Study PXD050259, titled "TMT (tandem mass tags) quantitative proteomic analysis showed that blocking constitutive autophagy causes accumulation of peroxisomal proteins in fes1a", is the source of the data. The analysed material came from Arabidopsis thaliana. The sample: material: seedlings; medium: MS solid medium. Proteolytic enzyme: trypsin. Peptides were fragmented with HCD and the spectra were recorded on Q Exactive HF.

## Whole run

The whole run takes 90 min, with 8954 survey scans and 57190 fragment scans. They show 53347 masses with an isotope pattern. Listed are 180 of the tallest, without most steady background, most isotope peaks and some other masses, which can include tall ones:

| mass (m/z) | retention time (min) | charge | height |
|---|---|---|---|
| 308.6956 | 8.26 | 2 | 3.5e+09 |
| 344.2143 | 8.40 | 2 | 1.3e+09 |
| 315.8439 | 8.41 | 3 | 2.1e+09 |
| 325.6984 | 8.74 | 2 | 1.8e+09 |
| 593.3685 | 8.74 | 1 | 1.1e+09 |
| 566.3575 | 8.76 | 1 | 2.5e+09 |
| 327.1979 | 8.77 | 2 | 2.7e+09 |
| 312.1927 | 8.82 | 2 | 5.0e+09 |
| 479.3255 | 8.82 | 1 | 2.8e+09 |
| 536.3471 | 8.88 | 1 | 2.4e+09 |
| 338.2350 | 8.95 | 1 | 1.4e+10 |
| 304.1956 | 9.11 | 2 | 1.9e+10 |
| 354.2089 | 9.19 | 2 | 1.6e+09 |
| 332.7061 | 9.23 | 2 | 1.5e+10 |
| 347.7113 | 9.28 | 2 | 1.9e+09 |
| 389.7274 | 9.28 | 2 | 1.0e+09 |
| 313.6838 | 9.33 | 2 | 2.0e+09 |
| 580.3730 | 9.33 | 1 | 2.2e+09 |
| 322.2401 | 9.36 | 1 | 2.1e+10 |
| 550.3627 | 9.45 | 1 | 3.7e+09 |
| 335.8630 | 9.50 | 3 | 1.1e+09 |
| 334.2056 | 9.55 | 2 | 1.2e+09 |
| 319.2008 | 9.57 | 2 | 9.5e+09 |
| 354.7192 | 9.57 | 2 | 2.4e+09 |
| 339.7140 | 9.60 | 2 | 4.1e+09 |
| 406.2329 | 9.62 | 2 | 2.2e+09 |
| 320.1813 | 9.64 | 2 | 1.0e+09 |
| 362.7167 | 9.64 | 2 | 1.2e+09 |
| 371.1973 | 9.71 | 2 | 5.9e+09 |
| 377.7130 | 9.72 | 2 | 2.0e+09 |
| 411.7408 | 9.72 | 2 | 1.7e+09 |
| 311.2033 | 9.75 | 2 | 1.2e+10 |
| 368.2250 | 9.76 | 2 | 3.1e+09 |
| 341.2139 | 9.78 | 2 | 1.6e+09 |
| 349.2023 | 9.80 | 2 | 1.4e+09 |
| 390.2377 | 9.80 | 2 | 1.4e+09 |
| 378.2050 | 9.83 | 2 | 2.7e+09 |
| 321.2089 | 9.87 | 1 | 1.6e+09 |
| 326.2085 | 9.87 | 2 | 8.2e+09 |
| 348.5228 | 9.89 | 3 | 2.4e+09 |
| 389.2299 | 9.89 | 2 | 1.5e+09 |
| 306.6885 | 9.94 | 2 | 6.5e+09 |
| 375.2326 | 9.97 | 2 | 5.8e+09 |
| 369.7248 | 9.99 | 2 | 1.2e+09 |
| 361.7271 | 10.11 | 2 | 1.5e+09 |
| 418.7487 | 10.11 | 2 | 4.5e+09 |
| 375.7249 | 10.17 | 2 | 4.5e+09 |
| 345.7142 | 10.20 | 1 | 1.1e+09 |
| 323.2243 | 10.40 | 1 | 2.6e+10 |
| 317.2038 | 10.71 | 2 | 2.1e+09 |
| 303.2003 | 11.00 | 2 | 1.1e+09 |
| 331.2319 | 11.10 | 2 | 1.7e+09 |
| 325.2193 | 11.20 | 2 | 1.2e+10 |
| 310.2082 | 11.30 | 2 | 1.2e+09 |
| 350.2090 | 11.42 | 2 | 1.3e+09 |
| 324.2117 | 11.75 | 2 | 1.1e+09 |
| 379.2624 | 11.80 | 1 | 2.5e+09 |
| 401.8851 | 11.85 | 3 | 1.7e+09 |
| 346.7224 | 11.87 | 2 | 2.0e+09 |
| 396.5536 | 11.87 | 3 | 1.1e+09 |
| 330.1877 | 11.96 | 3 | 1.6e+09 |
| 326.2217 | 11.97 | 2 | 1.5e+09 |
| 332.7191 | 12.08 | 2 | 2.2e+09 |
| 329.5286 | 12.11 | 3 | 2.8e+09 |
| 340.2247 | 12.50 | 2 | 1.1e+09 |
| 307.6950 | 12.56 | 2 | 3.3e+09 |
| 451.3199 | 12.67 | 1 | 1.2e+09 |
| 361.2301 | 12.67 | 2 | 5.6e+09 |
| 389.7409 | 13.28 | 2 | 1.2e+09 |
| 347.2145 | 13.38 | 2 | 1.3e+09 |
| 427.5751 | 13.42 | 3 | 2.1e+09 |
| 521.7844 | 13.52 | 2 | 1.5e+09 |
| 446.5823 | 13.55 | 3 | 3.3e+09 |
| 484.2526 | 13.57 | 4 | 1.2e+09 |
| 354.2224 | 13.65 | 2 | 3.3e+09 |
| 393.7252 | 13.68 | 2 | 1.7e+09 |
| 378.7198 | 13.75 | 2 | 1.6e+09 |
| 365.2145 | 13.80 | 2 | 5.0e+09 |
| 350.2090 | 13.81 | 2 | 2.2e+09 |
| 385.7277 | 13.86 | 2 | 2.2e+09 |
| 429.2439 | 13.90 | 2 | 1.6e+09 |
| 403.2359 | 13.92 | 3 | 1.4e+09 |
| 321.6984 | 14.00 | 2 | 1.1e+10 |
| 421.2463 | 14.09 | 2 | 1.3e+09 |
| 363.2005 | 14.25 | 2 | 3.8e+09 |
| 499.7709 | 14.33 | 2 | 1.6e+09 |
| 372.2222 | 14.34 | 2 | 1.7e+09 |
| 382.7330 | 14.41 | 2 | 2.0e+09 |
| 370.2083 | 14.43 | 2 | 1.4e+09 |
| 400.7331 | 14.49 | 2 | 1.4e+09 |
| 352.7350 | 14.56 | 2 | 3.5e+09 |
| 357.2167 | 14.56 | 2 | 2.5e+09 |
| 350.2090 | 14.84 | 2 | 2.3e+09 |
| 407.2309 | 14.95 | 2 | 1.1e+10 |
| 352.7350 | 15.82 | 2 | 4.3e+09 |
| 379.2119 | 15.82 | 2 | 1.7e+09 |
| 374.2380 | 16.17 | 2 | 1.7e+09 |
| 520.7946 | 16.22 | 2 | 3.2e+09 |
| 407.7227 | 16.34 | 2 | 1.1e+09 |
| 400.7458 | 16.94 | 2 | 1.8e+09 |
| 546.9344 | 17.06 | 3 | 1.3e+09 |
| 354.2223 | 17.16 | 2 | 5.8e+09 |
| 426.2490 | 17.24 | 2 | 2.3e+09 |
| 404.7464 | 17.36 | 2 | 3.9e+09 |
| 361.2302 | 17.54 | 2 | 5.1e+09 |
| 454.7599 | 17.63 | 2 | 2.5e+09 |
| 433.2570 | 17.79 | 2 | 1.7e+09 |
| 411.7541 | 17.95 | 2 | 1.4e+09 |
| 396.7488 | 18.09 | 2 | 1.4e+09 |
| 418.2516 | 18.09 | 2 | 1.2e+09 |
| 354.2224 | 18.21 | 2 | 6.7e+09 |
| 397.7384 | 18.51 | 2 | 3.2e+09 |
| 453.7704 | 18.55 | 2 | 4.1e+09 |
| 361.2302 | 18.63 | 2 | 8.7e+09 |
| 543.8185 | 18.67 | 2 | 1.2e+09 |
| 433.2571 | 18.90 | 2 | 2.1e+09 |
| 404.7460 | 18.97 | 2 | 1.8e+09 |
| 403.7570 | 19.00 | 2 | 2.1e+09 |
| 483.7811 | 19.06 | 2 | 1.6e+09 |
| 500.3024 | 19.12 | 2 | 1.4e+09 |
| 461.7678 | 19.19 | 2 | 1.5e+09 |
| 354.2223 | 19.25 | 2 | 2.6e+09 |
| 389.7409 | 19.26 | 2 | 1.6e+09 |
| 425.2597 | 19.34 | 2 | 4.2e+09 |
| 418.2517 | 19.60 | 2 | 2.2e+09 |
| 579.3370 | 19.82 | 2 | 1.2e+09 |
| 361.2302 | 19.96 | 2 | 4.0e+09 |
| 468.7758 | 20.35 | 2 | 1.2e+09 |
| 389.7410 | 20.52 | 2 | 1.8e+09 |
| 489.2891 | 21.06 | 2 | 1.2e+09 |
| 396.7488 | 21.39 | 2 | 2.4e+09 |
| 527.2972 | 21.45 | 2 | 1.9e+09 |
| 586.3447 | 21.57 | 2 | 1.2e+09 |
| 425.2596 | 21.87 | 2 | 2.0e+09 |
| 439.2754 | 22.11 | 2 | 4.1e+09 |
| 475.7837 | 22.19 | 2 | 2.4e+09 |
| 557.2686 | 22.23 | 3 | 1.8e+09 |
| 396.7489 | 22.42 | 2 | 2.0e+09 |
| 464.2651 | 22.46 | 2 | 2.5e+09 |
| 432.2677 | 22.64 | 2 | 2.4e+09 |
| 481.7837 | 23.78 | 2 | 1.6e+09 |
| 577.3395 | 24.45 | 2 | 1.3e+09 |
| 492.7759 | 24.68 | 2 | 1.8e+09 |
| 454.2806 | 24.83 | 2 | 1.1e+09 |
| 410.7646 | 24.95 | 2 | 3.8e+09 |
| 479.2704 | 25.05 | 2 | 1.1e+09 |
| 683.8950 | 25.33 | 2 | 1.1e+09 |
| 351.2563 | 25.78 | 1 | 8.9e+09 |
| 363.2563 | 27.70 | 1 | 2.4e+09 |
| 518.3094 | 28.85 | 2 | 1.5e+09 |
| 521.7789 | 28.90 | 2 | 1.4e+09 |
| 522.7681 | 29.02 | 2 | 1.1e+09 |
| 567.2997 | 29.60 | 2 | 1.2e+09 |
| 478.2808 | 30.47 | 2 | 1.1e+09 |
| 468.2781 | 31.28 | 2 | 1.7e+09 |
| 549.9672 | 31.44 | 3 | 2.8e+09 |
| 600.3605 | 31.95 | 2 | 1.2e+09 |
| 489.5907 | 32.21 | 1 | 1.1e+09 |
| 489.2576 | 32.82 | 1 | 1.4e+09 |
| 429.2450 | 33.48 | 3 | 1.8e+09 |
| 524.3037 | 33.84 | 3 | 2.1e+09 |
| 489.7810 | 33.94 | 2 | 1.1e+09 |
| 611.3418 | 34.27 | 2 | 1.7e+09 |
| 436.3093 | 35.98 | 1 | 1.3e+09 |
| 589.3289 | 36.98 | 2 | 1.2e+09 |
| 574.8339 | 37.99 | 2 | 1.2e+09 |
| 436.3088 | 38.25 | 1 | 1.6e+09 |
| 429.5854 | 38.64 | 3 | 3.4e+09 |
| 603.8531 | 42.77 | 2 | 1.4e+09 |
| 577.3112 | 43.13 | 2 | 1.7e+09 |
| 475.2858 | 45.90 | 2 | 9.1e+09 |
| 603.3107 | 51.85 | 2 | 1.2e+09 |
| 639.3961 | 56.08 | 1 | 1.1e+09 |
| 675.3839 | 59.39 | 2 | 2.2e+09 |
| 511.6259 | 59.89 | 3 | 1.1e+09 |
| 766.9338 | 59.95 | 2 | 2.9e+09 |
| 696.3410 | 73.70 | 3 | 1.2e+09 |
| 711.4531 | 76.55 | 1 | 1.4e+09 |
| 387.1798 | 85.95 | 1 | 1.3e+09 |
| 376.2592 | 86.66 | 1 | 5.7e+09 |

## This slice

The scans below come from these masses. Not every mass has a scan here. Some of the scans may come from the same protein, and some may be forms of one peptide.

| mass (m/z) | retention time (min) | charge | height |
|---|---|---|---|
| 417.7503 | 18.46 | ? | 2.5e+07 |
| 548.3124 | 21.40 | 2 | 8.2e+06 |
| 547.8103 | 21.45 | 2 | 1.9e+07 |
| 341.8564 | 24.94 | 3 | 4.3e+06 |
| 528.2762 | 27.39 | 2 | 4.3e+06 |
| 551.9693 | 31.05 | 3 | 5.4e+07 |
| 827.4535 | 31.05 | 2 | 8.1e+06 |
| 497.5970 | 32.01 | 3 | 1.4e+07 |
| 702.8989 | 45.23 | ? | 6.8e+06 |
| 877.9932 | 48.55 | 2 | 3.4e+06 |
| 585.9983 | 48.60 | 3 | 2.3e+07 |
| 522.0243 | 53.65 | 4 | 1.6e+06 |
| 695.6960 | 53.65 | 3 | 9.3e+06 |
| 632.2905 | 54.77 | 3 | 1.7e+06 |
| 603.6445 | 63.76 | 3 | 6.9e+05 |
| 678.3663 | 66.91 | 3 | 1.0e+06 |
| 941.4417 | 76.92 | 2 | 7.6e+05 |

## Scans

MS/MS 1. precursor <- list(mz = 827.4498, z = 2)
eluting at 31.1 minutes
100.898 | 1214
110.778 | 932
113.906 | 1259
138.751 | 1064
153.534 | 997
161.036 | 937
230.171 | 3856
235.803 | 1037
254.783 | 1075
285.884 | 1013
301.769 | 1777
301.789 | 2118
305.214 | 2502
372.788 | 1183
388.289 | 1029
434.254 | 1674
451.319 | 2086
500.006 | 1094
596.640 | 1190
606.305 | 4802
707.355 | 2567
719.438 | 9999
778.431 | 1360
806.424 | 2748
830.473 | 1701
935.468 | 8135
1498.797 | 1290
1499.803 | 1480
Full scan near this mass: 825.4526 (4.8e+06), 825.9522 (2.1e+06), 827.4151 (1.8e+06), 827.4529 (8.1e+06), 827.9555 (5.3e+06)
Assigned peaks:
  451.32 y1+
  719.44 y4+
  434.25 b1+
  606.31 b3+
  707.36 b4+
  806.42 b5+
  935.47 b6+
  830.47 y5-H2O+
  778.43 a5+
  305.21 cleaved tag
Rank 1: [+304.2071]-EGDTVEPGNK[+304.2071] [confident]
Source protein: Dihydrolipoyllysine-residue succinyltransferase component of 2-oxoglutarate dehydrogenase complex 1, mitochondrial (At5g55070, Q9FLQ4)

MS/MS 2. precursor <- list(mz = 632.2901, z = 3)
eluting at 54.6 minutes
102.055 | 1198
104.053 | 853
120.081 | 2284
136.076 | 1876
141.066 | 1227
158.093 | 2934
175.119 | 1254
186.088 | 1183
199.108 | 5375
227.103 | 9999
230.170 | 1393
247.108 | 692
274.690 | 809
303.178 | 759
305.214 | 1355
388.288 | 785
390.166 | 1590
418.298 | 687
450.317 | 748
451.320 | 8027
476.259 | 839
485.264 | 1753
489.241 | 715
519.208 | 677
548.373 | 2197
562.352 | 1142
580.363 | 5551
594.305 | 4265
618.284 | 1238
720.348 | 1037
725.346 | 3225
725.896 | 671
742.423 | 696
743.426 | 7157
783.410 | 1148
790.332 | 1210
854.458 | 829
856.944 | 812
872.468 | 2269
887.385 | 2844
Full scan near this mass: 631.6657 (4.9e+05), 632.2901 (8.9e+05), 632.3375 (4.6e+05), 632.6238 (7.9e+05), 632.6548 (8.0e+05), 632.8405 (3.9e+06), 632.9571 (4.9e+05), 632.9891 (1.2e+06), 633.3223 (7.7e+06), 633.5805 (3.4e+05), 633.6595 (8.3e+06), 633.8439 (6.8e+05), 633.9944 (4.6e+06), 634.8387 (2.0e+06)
Assigned peaks:
  175.12 y1+
  303.18 y2+
  489.24 y4+
  618.28 y5+
  790.33 y7+
  887.39 y8+
  594.31 b3+
  725.35 b4+
  158.09 y1-NH3+
  102.06 imm(E)
  104.05 imm(M)
  305.21 cleaved tag
Rank 1: [+304.2071]-SSDMPWPGDEGEQR [confident]
Source protein: Alpha-glucan water dikinase 1, chloroplastic (GWD1, Q9SAC6)

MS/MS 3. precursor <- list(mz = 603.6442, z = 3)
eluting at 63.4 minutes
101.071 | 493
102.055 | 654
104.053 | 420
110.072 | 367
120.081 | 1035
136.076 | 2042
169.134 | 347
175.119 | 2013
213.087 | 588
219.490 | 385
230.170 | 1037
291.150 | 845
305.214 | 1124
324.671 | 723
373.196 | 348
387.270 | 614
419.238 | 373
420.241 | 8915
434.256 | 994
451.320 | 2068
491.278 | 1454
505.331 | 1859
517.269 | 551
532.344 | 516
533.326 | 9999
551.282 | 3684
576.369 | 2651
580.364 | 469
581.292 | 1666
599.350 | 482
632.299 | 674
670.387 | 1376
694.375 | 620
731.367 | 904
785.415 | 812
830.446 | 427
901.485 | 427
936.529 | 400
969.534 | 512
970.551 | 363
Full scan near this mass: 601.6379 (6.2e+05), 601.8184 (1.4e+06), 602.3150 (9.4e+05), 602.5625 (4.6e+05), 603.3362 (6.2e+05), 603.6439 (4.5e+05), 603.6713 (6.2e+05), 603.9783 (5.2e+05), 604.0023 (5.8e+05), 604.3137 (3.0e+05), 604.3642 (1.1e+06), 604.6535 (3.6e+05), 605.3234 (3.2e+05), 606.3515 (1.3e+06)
Assigned peaks:
  175.12 y1+
  517.27 y4+
  632.30 y5+
  731.37 y6+
  581.29 y10++
  420.24 b1+
  551.28 b2+
  102.06 imm(E)
  104.05 imm(M)
  136.08 imm(Y)
  305.21 cleaved tag
Rank 1: [+304.2071]-DMPPYAVVDENVR [confident]
Source protein: SAM-dependent MTase RsmB/NOP-type domain-containing protein (Q9LK54)

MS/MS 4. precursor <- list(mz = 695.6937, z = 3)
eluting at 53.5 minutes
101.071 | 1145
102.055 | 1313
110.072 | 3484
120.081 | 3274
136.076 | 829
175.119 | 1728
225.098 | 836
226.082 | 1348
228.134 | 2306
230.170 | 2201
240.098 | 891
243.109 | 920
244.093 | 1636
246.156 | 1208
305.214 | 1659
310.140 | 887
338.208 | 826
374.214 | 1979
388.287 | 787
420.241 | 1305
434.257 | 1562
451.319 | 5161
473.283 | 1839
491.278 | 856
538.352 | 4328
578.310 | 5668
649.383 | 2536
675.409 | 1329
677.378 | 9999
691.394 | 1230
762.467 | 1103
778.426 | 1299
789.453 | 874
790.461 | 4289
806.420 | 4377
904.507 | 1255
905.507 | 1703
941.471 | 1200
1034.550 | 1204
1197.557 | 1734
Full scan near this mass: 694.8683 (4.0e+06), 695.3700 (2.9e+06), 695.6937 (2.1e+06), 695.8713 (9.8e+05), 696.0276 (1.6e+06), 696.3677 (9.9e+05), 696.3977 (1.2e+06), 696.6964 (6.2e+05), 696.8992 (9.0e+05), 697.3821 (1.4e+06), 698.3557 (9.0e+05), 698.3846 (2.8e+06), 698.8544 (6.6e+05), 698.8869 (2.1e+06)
Assigned peaks:
  451.32 y1+
  538.35 y2+
  675.41 y3+
  338.21 y3++
  789.45 y4+
  420.24 b1+
  491.28 b2+
  578.31 b3+
  691.39 b4+
  806.42 b5+
  1197.56 b8+
  778.43 a5+
  225.10 internal-HS
  102.06 imm(E)
  110.07 imm(H)
  120.08 imm(F)
  305.21 cleaved tag
Rank 1: [+304.2071]-DASIDFEDVNHSK[+304.2071] [confident]
Source protein: Cytochrome B5 isoform C (CYTB5-C, Q9ZNV4)

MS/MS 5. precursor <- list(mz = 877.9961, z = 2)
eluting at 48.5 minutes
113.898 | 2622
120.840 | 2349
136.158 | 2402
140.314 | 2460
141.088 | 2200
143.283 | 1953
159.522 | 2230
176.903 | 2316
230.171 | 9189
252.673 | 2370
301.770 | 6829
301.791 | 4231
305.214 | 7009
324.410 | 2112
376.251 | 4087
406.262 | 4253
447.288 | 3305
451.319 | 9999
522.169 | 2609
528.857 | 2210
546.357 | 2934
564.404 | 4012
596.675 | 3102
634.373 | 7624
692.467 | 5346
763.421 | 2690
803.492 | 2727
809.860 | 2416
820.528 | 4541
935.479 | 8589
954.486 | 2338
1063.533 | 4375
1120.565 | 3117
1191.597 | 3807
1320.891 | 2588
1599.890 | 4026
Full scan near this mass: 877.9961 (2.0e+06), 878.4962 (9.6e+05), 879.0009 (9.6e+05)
Assigned peaks:
  451.32 y1+
  564.40 y2+
  692.47 y4+
  820.53 y5+
  406.26 b1+
  634.37 b3+
  763.42 b4+
  935.48 b6+
  1063.53 b7+
  1120.57 b8+
  1191.60 b9+
  803.49 y5-NH3+
  305.21 cleaved tag
Rank 1: [+304.2071]-TLDEGDQGALK[+304.2071] [confident]
Source protein: Alpha-glucan water dikinase 1, chloroplastic (GWD1, Q9SAC6)

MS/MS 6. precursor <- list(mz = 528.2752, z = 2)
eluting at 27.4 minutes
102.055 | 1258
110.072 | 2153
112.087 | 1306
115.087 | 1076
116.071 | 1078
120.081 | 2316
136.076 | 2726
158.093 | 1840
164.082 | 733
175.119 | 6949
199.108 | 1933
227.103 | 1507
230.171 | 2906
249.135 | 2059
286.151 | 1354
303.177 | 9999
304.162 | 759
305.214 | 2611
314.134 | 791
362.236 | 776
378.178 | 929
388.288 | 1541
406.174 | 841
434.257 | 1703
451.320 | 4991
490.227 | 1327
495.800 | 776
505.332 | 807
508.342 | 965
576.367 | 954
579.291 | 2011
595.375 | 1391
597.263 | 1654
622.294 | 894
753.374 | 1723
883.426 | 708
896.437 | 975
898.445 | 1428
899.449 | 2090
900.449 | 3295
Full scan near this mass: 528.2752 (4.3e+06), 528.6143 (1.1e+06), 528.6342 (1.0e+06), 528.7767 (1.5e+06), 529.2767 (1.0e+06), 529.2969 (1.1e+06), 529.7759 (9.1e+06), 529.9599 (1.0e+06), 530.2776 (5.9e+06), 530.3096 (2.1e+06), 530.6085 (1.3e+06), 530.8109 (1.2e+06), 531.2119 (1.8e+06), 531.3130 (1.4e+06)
Assigned peaks:
  175.12 y1+
  304.16 y2+
  579.29 y5+
  362.24 b1+
  158.09 y1-NH3+
  286.15 y2-H2O+
  102.06 imm(E)
  112.09 imm(R-NH3)
  120.08 imm(F)
  305.21 cleaved tag
Rank 1: [+304.2071]-GDGAFER [likely]
Source protein: CLP protease regulatory subunit CLPX3, mitochondrial (CLPX3, Q66GN9), if the peptide is right

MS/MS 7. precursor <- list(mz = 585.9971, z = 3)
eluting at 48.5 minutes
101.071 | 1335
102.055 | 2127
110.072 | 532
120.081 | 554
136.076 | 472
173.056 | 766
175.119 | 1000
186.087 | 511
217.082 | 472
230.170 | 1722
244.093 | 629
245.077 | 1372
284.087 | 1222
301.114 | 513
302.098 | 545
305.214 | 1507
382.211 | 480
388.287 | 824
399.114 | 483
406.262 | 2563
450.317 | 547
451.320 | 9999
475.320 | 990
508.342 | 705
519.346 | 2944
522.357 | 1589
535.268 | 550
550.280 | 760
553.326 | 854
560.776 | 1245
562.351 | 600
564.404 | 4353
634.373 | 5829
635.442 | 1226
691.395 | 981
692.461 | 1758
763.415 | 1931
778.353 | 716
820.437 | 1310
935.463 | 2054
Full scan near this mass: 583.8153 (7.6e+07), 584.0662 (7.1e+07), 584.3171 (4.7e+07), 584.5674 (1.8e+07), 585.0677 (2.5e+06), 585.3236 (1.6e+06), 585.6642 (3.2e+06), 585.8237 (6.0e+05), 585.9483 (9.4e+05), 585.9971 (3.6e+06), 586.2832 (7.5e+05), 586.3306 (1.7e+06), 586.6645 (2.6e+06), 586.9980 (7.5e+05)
Assigned peaks:
  451.32 y1+
  564.40 y2+
  635.44 y3+
  692.46 y4+
  406.26 b1+
  519.35 b2+
  634.37 b3+
  763.42 b4+
  820.44 b5+
  935.46 b6+
  173.06 internal-GD
  186.09 internal-QG
  217.08 internal-DE-CO
  244.09 internal-DQ
  245.08 internal-DE
  284.09 internal-DEG-H2O
  301.11 internal-GDQ
  302.10 internal-DEG
  101.07 imm(Q)
  102.06 imm(E)
  305.21 cleaved tag
Rank 1: [+304.2071]-TLDEGDQGALK[+304.2071] with an M+1 precursor [confident]
Source protein: Alpha-glucan water dikinase 1, chloroplastic (GWD1, Q9SAC6)

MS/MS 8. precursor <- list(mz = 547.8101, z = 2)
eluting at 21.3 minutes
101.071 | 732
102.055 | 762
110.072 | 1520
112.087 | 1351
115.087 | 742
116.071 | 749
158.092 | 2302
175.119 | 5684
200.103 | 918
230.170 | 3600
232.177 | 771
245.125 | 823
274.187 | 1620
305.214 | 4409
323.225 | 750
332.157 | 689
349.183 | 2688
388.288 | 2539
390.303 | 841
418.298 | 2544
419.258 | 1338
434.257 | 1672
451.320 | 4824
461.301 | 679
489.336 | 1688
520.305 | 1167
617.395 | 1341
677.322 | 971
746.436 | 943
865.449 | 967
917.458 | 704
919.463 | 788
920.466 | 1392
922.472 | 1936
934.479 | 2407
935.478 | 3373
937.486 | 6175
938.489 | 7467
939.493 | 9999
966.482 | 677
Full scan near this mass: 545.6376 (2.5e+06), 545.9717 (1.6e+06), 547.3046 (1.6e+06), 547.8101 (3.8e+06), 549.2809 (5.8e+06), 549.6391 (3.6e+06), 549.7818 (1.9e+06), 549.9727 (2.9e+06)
Assigned peaks:
  175.12 y1+
  349.18 y3+
  677.32 y6+
  418.30 b1+
  489.34 b2+
  617.40 b3+
  746.44 b4+
  158.09 y1-NH3+
  245.13 y2-NH3+
  332.16 y3-NH3+
  390.30 a1+
  101.07 imm(Q)
  102.06 imm(E)
  112.09 imm(R-NH3)
  305.21 cleaved tag
Rank 1: [+304.2071]-LAQESSR [confident]
Source protein: Histone H2B.8 (At3g53650, Q9LFF6) (or a close relative)

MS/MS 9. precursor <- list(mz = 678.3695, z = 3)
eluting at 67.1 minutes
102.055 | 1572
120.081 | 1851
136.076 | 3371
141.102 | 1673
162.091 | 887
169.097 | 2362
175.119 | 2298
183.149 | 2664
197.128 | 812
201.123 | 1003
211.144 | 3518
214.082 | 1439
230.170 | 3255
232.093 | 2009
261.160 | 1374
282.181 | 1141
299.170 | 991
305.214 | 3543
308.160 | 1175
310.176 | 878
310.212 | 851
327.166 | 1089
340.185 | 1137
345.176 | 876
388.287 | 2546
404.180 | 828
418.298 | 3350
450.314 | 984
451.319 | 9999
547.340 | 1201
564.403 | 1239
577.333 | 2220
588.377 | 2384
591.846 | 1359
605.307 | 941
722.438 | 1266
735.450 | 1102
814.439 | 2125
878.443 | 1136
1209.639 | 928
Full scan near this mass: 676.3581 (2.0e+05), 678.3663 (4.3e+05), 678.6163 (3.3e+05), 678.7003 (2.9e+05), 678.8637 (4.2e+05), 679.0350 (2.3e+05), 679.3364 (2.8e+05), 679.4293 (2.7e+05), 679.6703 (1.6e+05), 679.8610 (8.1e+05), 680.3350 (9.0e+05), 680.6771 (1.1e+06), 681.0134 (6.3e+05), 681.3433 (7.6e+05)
Assigned peaks:
  451.32 y1+
  588.38 y2+
  735.45 y3+
  605.31 y7++
  232.09 b3+
  345.18 b4+
  214.08 b3-H2O+
  327.17 b4-H2O+
  282.18 internal-APL
  310.21 internal-PLV
  102.06 imm(E)
  120.08 imm(F)
  305.21 cleaved tag
Rank 1: SGSIVAPLVTEEDFHK[+304.2071] [probable]
Source protein: Histidine--tRNA ligase, chloroplastic/mitochondrial (At3g46100, O82413)

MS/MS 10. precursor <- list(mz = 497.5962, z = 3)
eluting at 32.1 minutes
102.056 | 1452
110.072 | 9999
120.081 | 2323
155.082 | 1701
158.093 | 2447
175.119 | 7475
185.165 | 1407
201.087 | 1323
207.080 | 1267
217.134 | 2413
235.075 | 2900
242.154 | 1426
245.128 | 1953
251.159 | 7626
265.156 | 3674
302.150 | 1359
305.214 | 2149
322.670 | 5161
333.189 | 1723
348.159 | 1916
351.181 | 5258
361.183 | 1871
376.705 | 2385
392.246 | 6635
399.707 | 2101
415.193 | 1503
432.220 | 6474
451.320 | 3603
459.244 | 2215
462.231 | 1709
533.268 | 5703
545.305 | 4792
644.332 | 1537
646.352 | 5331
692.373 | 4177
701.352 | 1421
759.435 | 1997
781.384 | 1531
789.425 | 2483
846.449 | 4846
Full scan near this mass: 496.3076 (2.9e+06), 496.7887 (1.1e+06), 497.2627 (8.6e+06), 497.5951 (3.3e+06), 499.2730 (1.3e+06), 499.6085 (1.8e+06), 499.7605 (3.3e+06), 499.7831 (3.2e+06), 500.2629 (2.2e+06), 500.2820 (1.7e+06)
Assigned peaks:
  175.12 y1+
  361.18 y3+
  432.22 y4+
  545.31 y5+
  692.37 y6+
  789.43 y7+
  846.45 y8+
  392.25 b1+
  265.16 b2++
  644.33 b3+
  322.67 b3++
  701.35 b4+
  351.18 b4++
  399.71 b5++
  158.09 y1-NH3+
  415.19 y4-NH3+
  155.08 internal-GP
  217.13 internal-PF-CO
  245.13 internal-PF
  302.15 internal-GPF
  102.06 imm(E)
  110.07 imm(H)
  120.08 imm(F)
  305.21 cleaved tag
Rank 1: [+304.2071]-SHDGPFIAGER with an M+1 precursor [confident]
Source protein: Glutathione S-transferase DHAR1, mitochondrial (DHAR1, Q9FWR4)

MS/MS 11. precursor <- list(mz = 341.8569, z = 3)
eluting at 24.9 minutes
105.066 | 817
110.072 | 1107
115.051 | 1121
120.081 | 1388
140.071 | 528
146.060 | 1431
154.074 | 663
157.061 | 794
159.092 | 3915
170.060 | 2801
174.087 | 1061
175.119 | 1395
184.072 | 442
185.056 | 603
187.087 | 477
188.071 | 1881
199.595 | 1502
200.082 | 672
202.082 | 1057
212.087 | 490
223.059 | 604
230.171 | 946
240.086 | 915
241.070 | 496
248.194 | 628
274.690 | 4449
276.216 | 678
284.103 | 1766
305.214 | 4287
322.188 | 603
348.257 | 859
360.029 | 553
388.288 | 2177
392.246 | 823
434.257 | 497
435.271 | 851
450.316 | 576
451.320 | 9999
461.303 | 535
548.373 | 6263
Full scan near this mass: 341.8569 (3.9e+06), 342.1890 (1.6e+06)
Assigned peaks: none made
Rank 1: no reliable match

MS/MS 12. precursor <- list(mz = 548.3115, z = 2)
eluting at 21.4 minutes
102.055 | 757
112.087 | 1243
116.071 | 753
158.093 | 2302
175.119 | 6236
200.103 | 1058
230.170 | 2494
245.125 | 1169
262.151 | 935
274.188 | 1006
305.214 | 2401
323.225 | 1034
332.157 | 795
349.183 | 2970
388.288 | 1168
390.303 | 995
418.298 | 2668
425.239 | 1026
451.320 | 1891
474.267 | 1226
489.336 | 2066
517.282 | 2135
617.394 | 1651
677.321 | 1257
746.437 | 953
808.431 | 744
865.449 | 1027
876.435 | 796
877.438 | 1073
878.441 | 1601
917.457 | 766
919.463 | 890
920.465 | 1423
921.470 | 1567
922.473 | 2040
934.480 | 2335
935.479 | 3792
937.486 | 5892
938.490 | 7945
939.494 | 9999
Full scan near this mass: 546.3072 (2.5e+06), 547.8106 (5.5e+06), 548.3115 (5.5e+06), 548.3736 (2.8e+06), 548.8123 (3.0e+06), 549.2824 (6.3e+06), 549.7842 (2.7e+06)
Assigned peaks:
  175.12 y1+
  262.15 y2+
  349.18 y3+
  677.32 y6+
  418.30 b1+
  489.34 b2+
  617.39 b3+
  746.44 b4+
  158.09 y1-NH3+
  245.13 y2-NH3+
  332.16 y3-NH3+
  390.30 a1+
  102.06 imm(E)
  112.09 imm(R-NH3)
  305.21 cleaved tag
Rank 1: [+304.2071]-LAQESSR with an M+1 precursor [confident]
Source protein: Histone H2B.8 (At3g53650, Q9LFF6) (or a close relative)

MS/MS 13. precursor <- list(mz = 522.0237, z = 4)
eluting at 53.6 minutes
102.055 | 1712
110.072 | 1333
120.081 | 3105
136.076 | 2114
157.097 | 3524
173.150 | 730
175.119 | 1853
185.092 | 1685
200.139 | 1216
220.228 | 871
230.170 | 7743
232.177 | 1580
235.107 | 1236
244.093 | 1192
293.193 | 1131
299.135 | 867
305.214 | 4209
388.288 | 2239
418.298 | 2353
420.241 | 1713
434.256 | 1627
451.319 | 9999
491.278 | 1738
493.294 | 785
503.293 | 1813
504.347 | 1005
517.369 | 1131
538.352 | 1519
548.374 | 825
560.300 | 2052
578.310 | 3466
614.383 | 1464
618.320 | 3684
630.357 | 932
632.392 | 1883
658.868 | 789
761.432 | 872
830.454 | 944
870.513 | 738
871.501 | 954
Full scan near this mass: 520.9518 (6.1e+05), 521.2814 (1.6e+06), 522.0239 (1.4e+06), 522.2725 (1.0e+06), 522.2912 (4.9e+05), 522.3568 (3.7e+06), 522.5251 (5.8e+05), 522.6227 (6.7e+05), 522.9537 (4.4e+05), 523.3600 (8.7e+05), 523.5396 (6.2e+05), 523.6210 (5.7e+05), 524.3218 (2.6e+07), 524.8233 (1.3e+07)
Same neutral mass as scan 4, in a different charge state and at about the same time. The peaks in common include that scan's b1+, b2+, b3+, y1+ and y2+.
Assigned peaks:
  451.32 y1+
  538.35 y2+
  420.24 b1+
  491.28 b2+
  578.31 b3+
  870.51 y5-H2O+
  871.50 y5-NH3+
  560.30 b3-H2O+
  102.06 imm(E)
  110.07 imm(H)
  120.08 imm(F)
  305.21 cleaved tag
Rank 1: [+304.2071]-DASIDFEDVNHSK[+304.2071] [probable]
Source protein: Cytochrome B5 isoform C (CYTB5-C, Q9ZNV4)

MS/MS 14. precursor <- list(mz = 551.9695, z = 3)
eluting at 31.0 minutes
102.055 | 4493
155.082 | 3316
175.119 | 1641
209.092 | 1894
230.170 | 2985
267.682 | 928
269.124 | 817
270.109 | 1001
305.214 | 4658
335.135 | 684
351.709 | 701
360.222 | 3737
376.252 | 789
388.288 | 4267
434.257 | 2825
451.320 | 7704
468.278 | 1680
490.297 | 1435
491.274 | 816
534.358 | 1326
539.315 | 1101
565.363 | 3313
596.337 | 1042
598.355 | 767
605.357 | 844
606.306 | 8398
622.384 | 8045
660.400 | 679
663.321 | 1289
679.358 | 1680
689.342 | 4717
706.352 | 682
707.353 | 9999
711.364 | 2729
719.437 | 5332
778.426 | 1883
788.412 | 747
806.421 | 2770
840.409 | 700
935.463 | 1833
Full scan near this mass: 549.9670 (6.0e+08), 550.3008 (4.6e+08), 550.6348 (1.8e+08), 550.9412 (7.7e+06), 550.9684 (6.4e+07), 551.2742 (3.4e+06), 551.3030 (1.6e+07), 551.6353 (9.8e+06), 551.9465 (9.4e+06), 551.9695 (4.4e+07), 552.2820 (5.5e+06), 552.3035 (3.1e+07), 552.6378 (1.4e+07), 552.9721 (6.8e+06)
The same neutral mass as scan 1, in a different charge state and at about the same time. The peaks in common include scan 1's b1+, b3+, b4+, b5+, b6+, y1+ and y4+.
Assigned peaks:
  451.32 y1+
  565.36 y2+
  622.38 y3+
  719.44 y4+
  360.22 y4++
  434.26 b1+
  491.27 b2+
  606.31 b3+
  707.35 b4+
  806.42 b5+
  935.46 b6+
  605.36 y3-NH3+
  351.71 y4-NH3++
  689.34 b4-H2O+
  788.41 b5-H2O+
  679.36 a4+
  778.43 a5+
  155.08 internal-PG
  269.12 internal-PGN
  102.06 imm(E)
  305.21 cleaved tag
Rank 1: [+304.2071]-EGDTVEPGNK[+304.2071] [confident]
Source protein: Dihydrolipoyllysine-residue succinyltransferase component of 2-oxoglutarate dehydrogenase complex 1, mitochondrial (At5g55070, Q9FLQ4)

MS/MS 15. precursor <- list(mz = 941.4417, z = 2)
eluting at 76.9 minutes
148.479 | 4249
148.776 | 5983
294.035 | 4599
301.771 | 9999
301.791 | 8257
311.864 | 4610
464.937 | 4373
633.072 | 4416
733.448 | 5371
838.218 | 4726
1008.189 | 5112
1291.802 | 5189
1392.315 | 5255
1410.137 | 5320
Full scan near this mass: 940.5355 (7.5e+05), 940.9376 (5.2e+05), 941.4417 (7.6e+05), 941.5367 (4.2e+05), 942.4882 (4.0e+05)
Assigned peaks: none made
Rank 1: no reliable match

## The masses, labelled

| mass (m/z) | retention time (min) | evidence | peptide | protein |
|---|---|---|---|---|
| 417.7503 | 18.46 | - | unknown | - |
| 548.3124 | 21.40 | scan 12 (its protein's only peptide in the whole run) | [+304.2071]-LAQESSR with an M+1 precursor | At3g53650 (or a close relative) (rests on one peptide) |
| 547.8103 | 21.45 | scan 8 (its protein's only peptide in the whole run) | [+304.2071]-LAQESSR | At3g53650 (or a close relative) (rests on one peptide) |
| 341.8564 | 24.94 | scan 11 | unknown | - |
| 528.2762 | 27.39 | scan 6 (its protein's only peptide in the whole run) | [+304.2071]-GDGAFER (uncertain) | CLPX3, if the peptide is right (rests on one peptide) |
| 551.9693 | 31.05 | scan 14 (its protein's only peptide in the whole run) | [+304.2071]-EGDTVEPGNK[+304.2071] | At5g55070 (rests on one peptide) |
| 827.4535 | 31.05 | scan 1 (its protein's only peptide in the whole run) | [+304.2071]-EGDTVEPGNK[+304.2071] | At5g55070 (rests on one peptide) |
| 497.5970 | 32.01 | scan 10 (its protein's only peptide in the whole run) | [+304.2071]-SHDGPFIAGER with an M+1 precursor | DHAR1 (rests on one peptide) |
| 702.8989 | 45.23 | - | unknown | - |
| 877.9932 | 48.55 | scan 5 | [+304.2071]-TLDEGDQGALK[+304.2071] | GWD1 |
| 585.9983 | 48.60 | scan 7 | [+304.2071]-TLDEGDQGALK[+304.2071] with an M+1 precursor | GWD1 |
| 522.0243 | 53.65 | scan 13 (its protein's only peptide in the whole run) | [+304.2071]-DASIDFEDVNHSK[+304.2071] | CYTB5-C (rests on one peptide) |
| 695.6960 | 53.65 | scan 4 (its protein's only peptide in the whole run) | [+304.2071]-DASIDFEDVNHSK[+304.2071] | CYTB5-C (rests on one peptide) |
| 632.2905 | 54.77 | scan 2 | [+304.2071]-SSDMPWPGDEGEQR | GWD1 |
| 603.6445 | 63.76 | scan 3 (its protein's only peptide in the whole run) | [+304.2071]-DMPPYAVVDENVR | SAM-dependent MTase RsmB/NOP-type domain-containing protein (Q9LK54) (rests on one peptide) |
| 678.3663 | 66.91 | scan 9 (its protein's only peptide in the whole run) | SGSIVAPLVTEEDFHK[+304.2071] | At3g46100 (rests on one peptide) |
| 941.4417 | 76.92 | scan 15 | unknown | - |

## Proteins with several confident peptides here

- Scans 2, 5 and 7: 2 peptides of Alpha-glucan water dikinase 1, chloroplastic (GWD1, Q9SAC6). These scans cover residues 1146-1156 and 1181-1194 of its 1399 residues.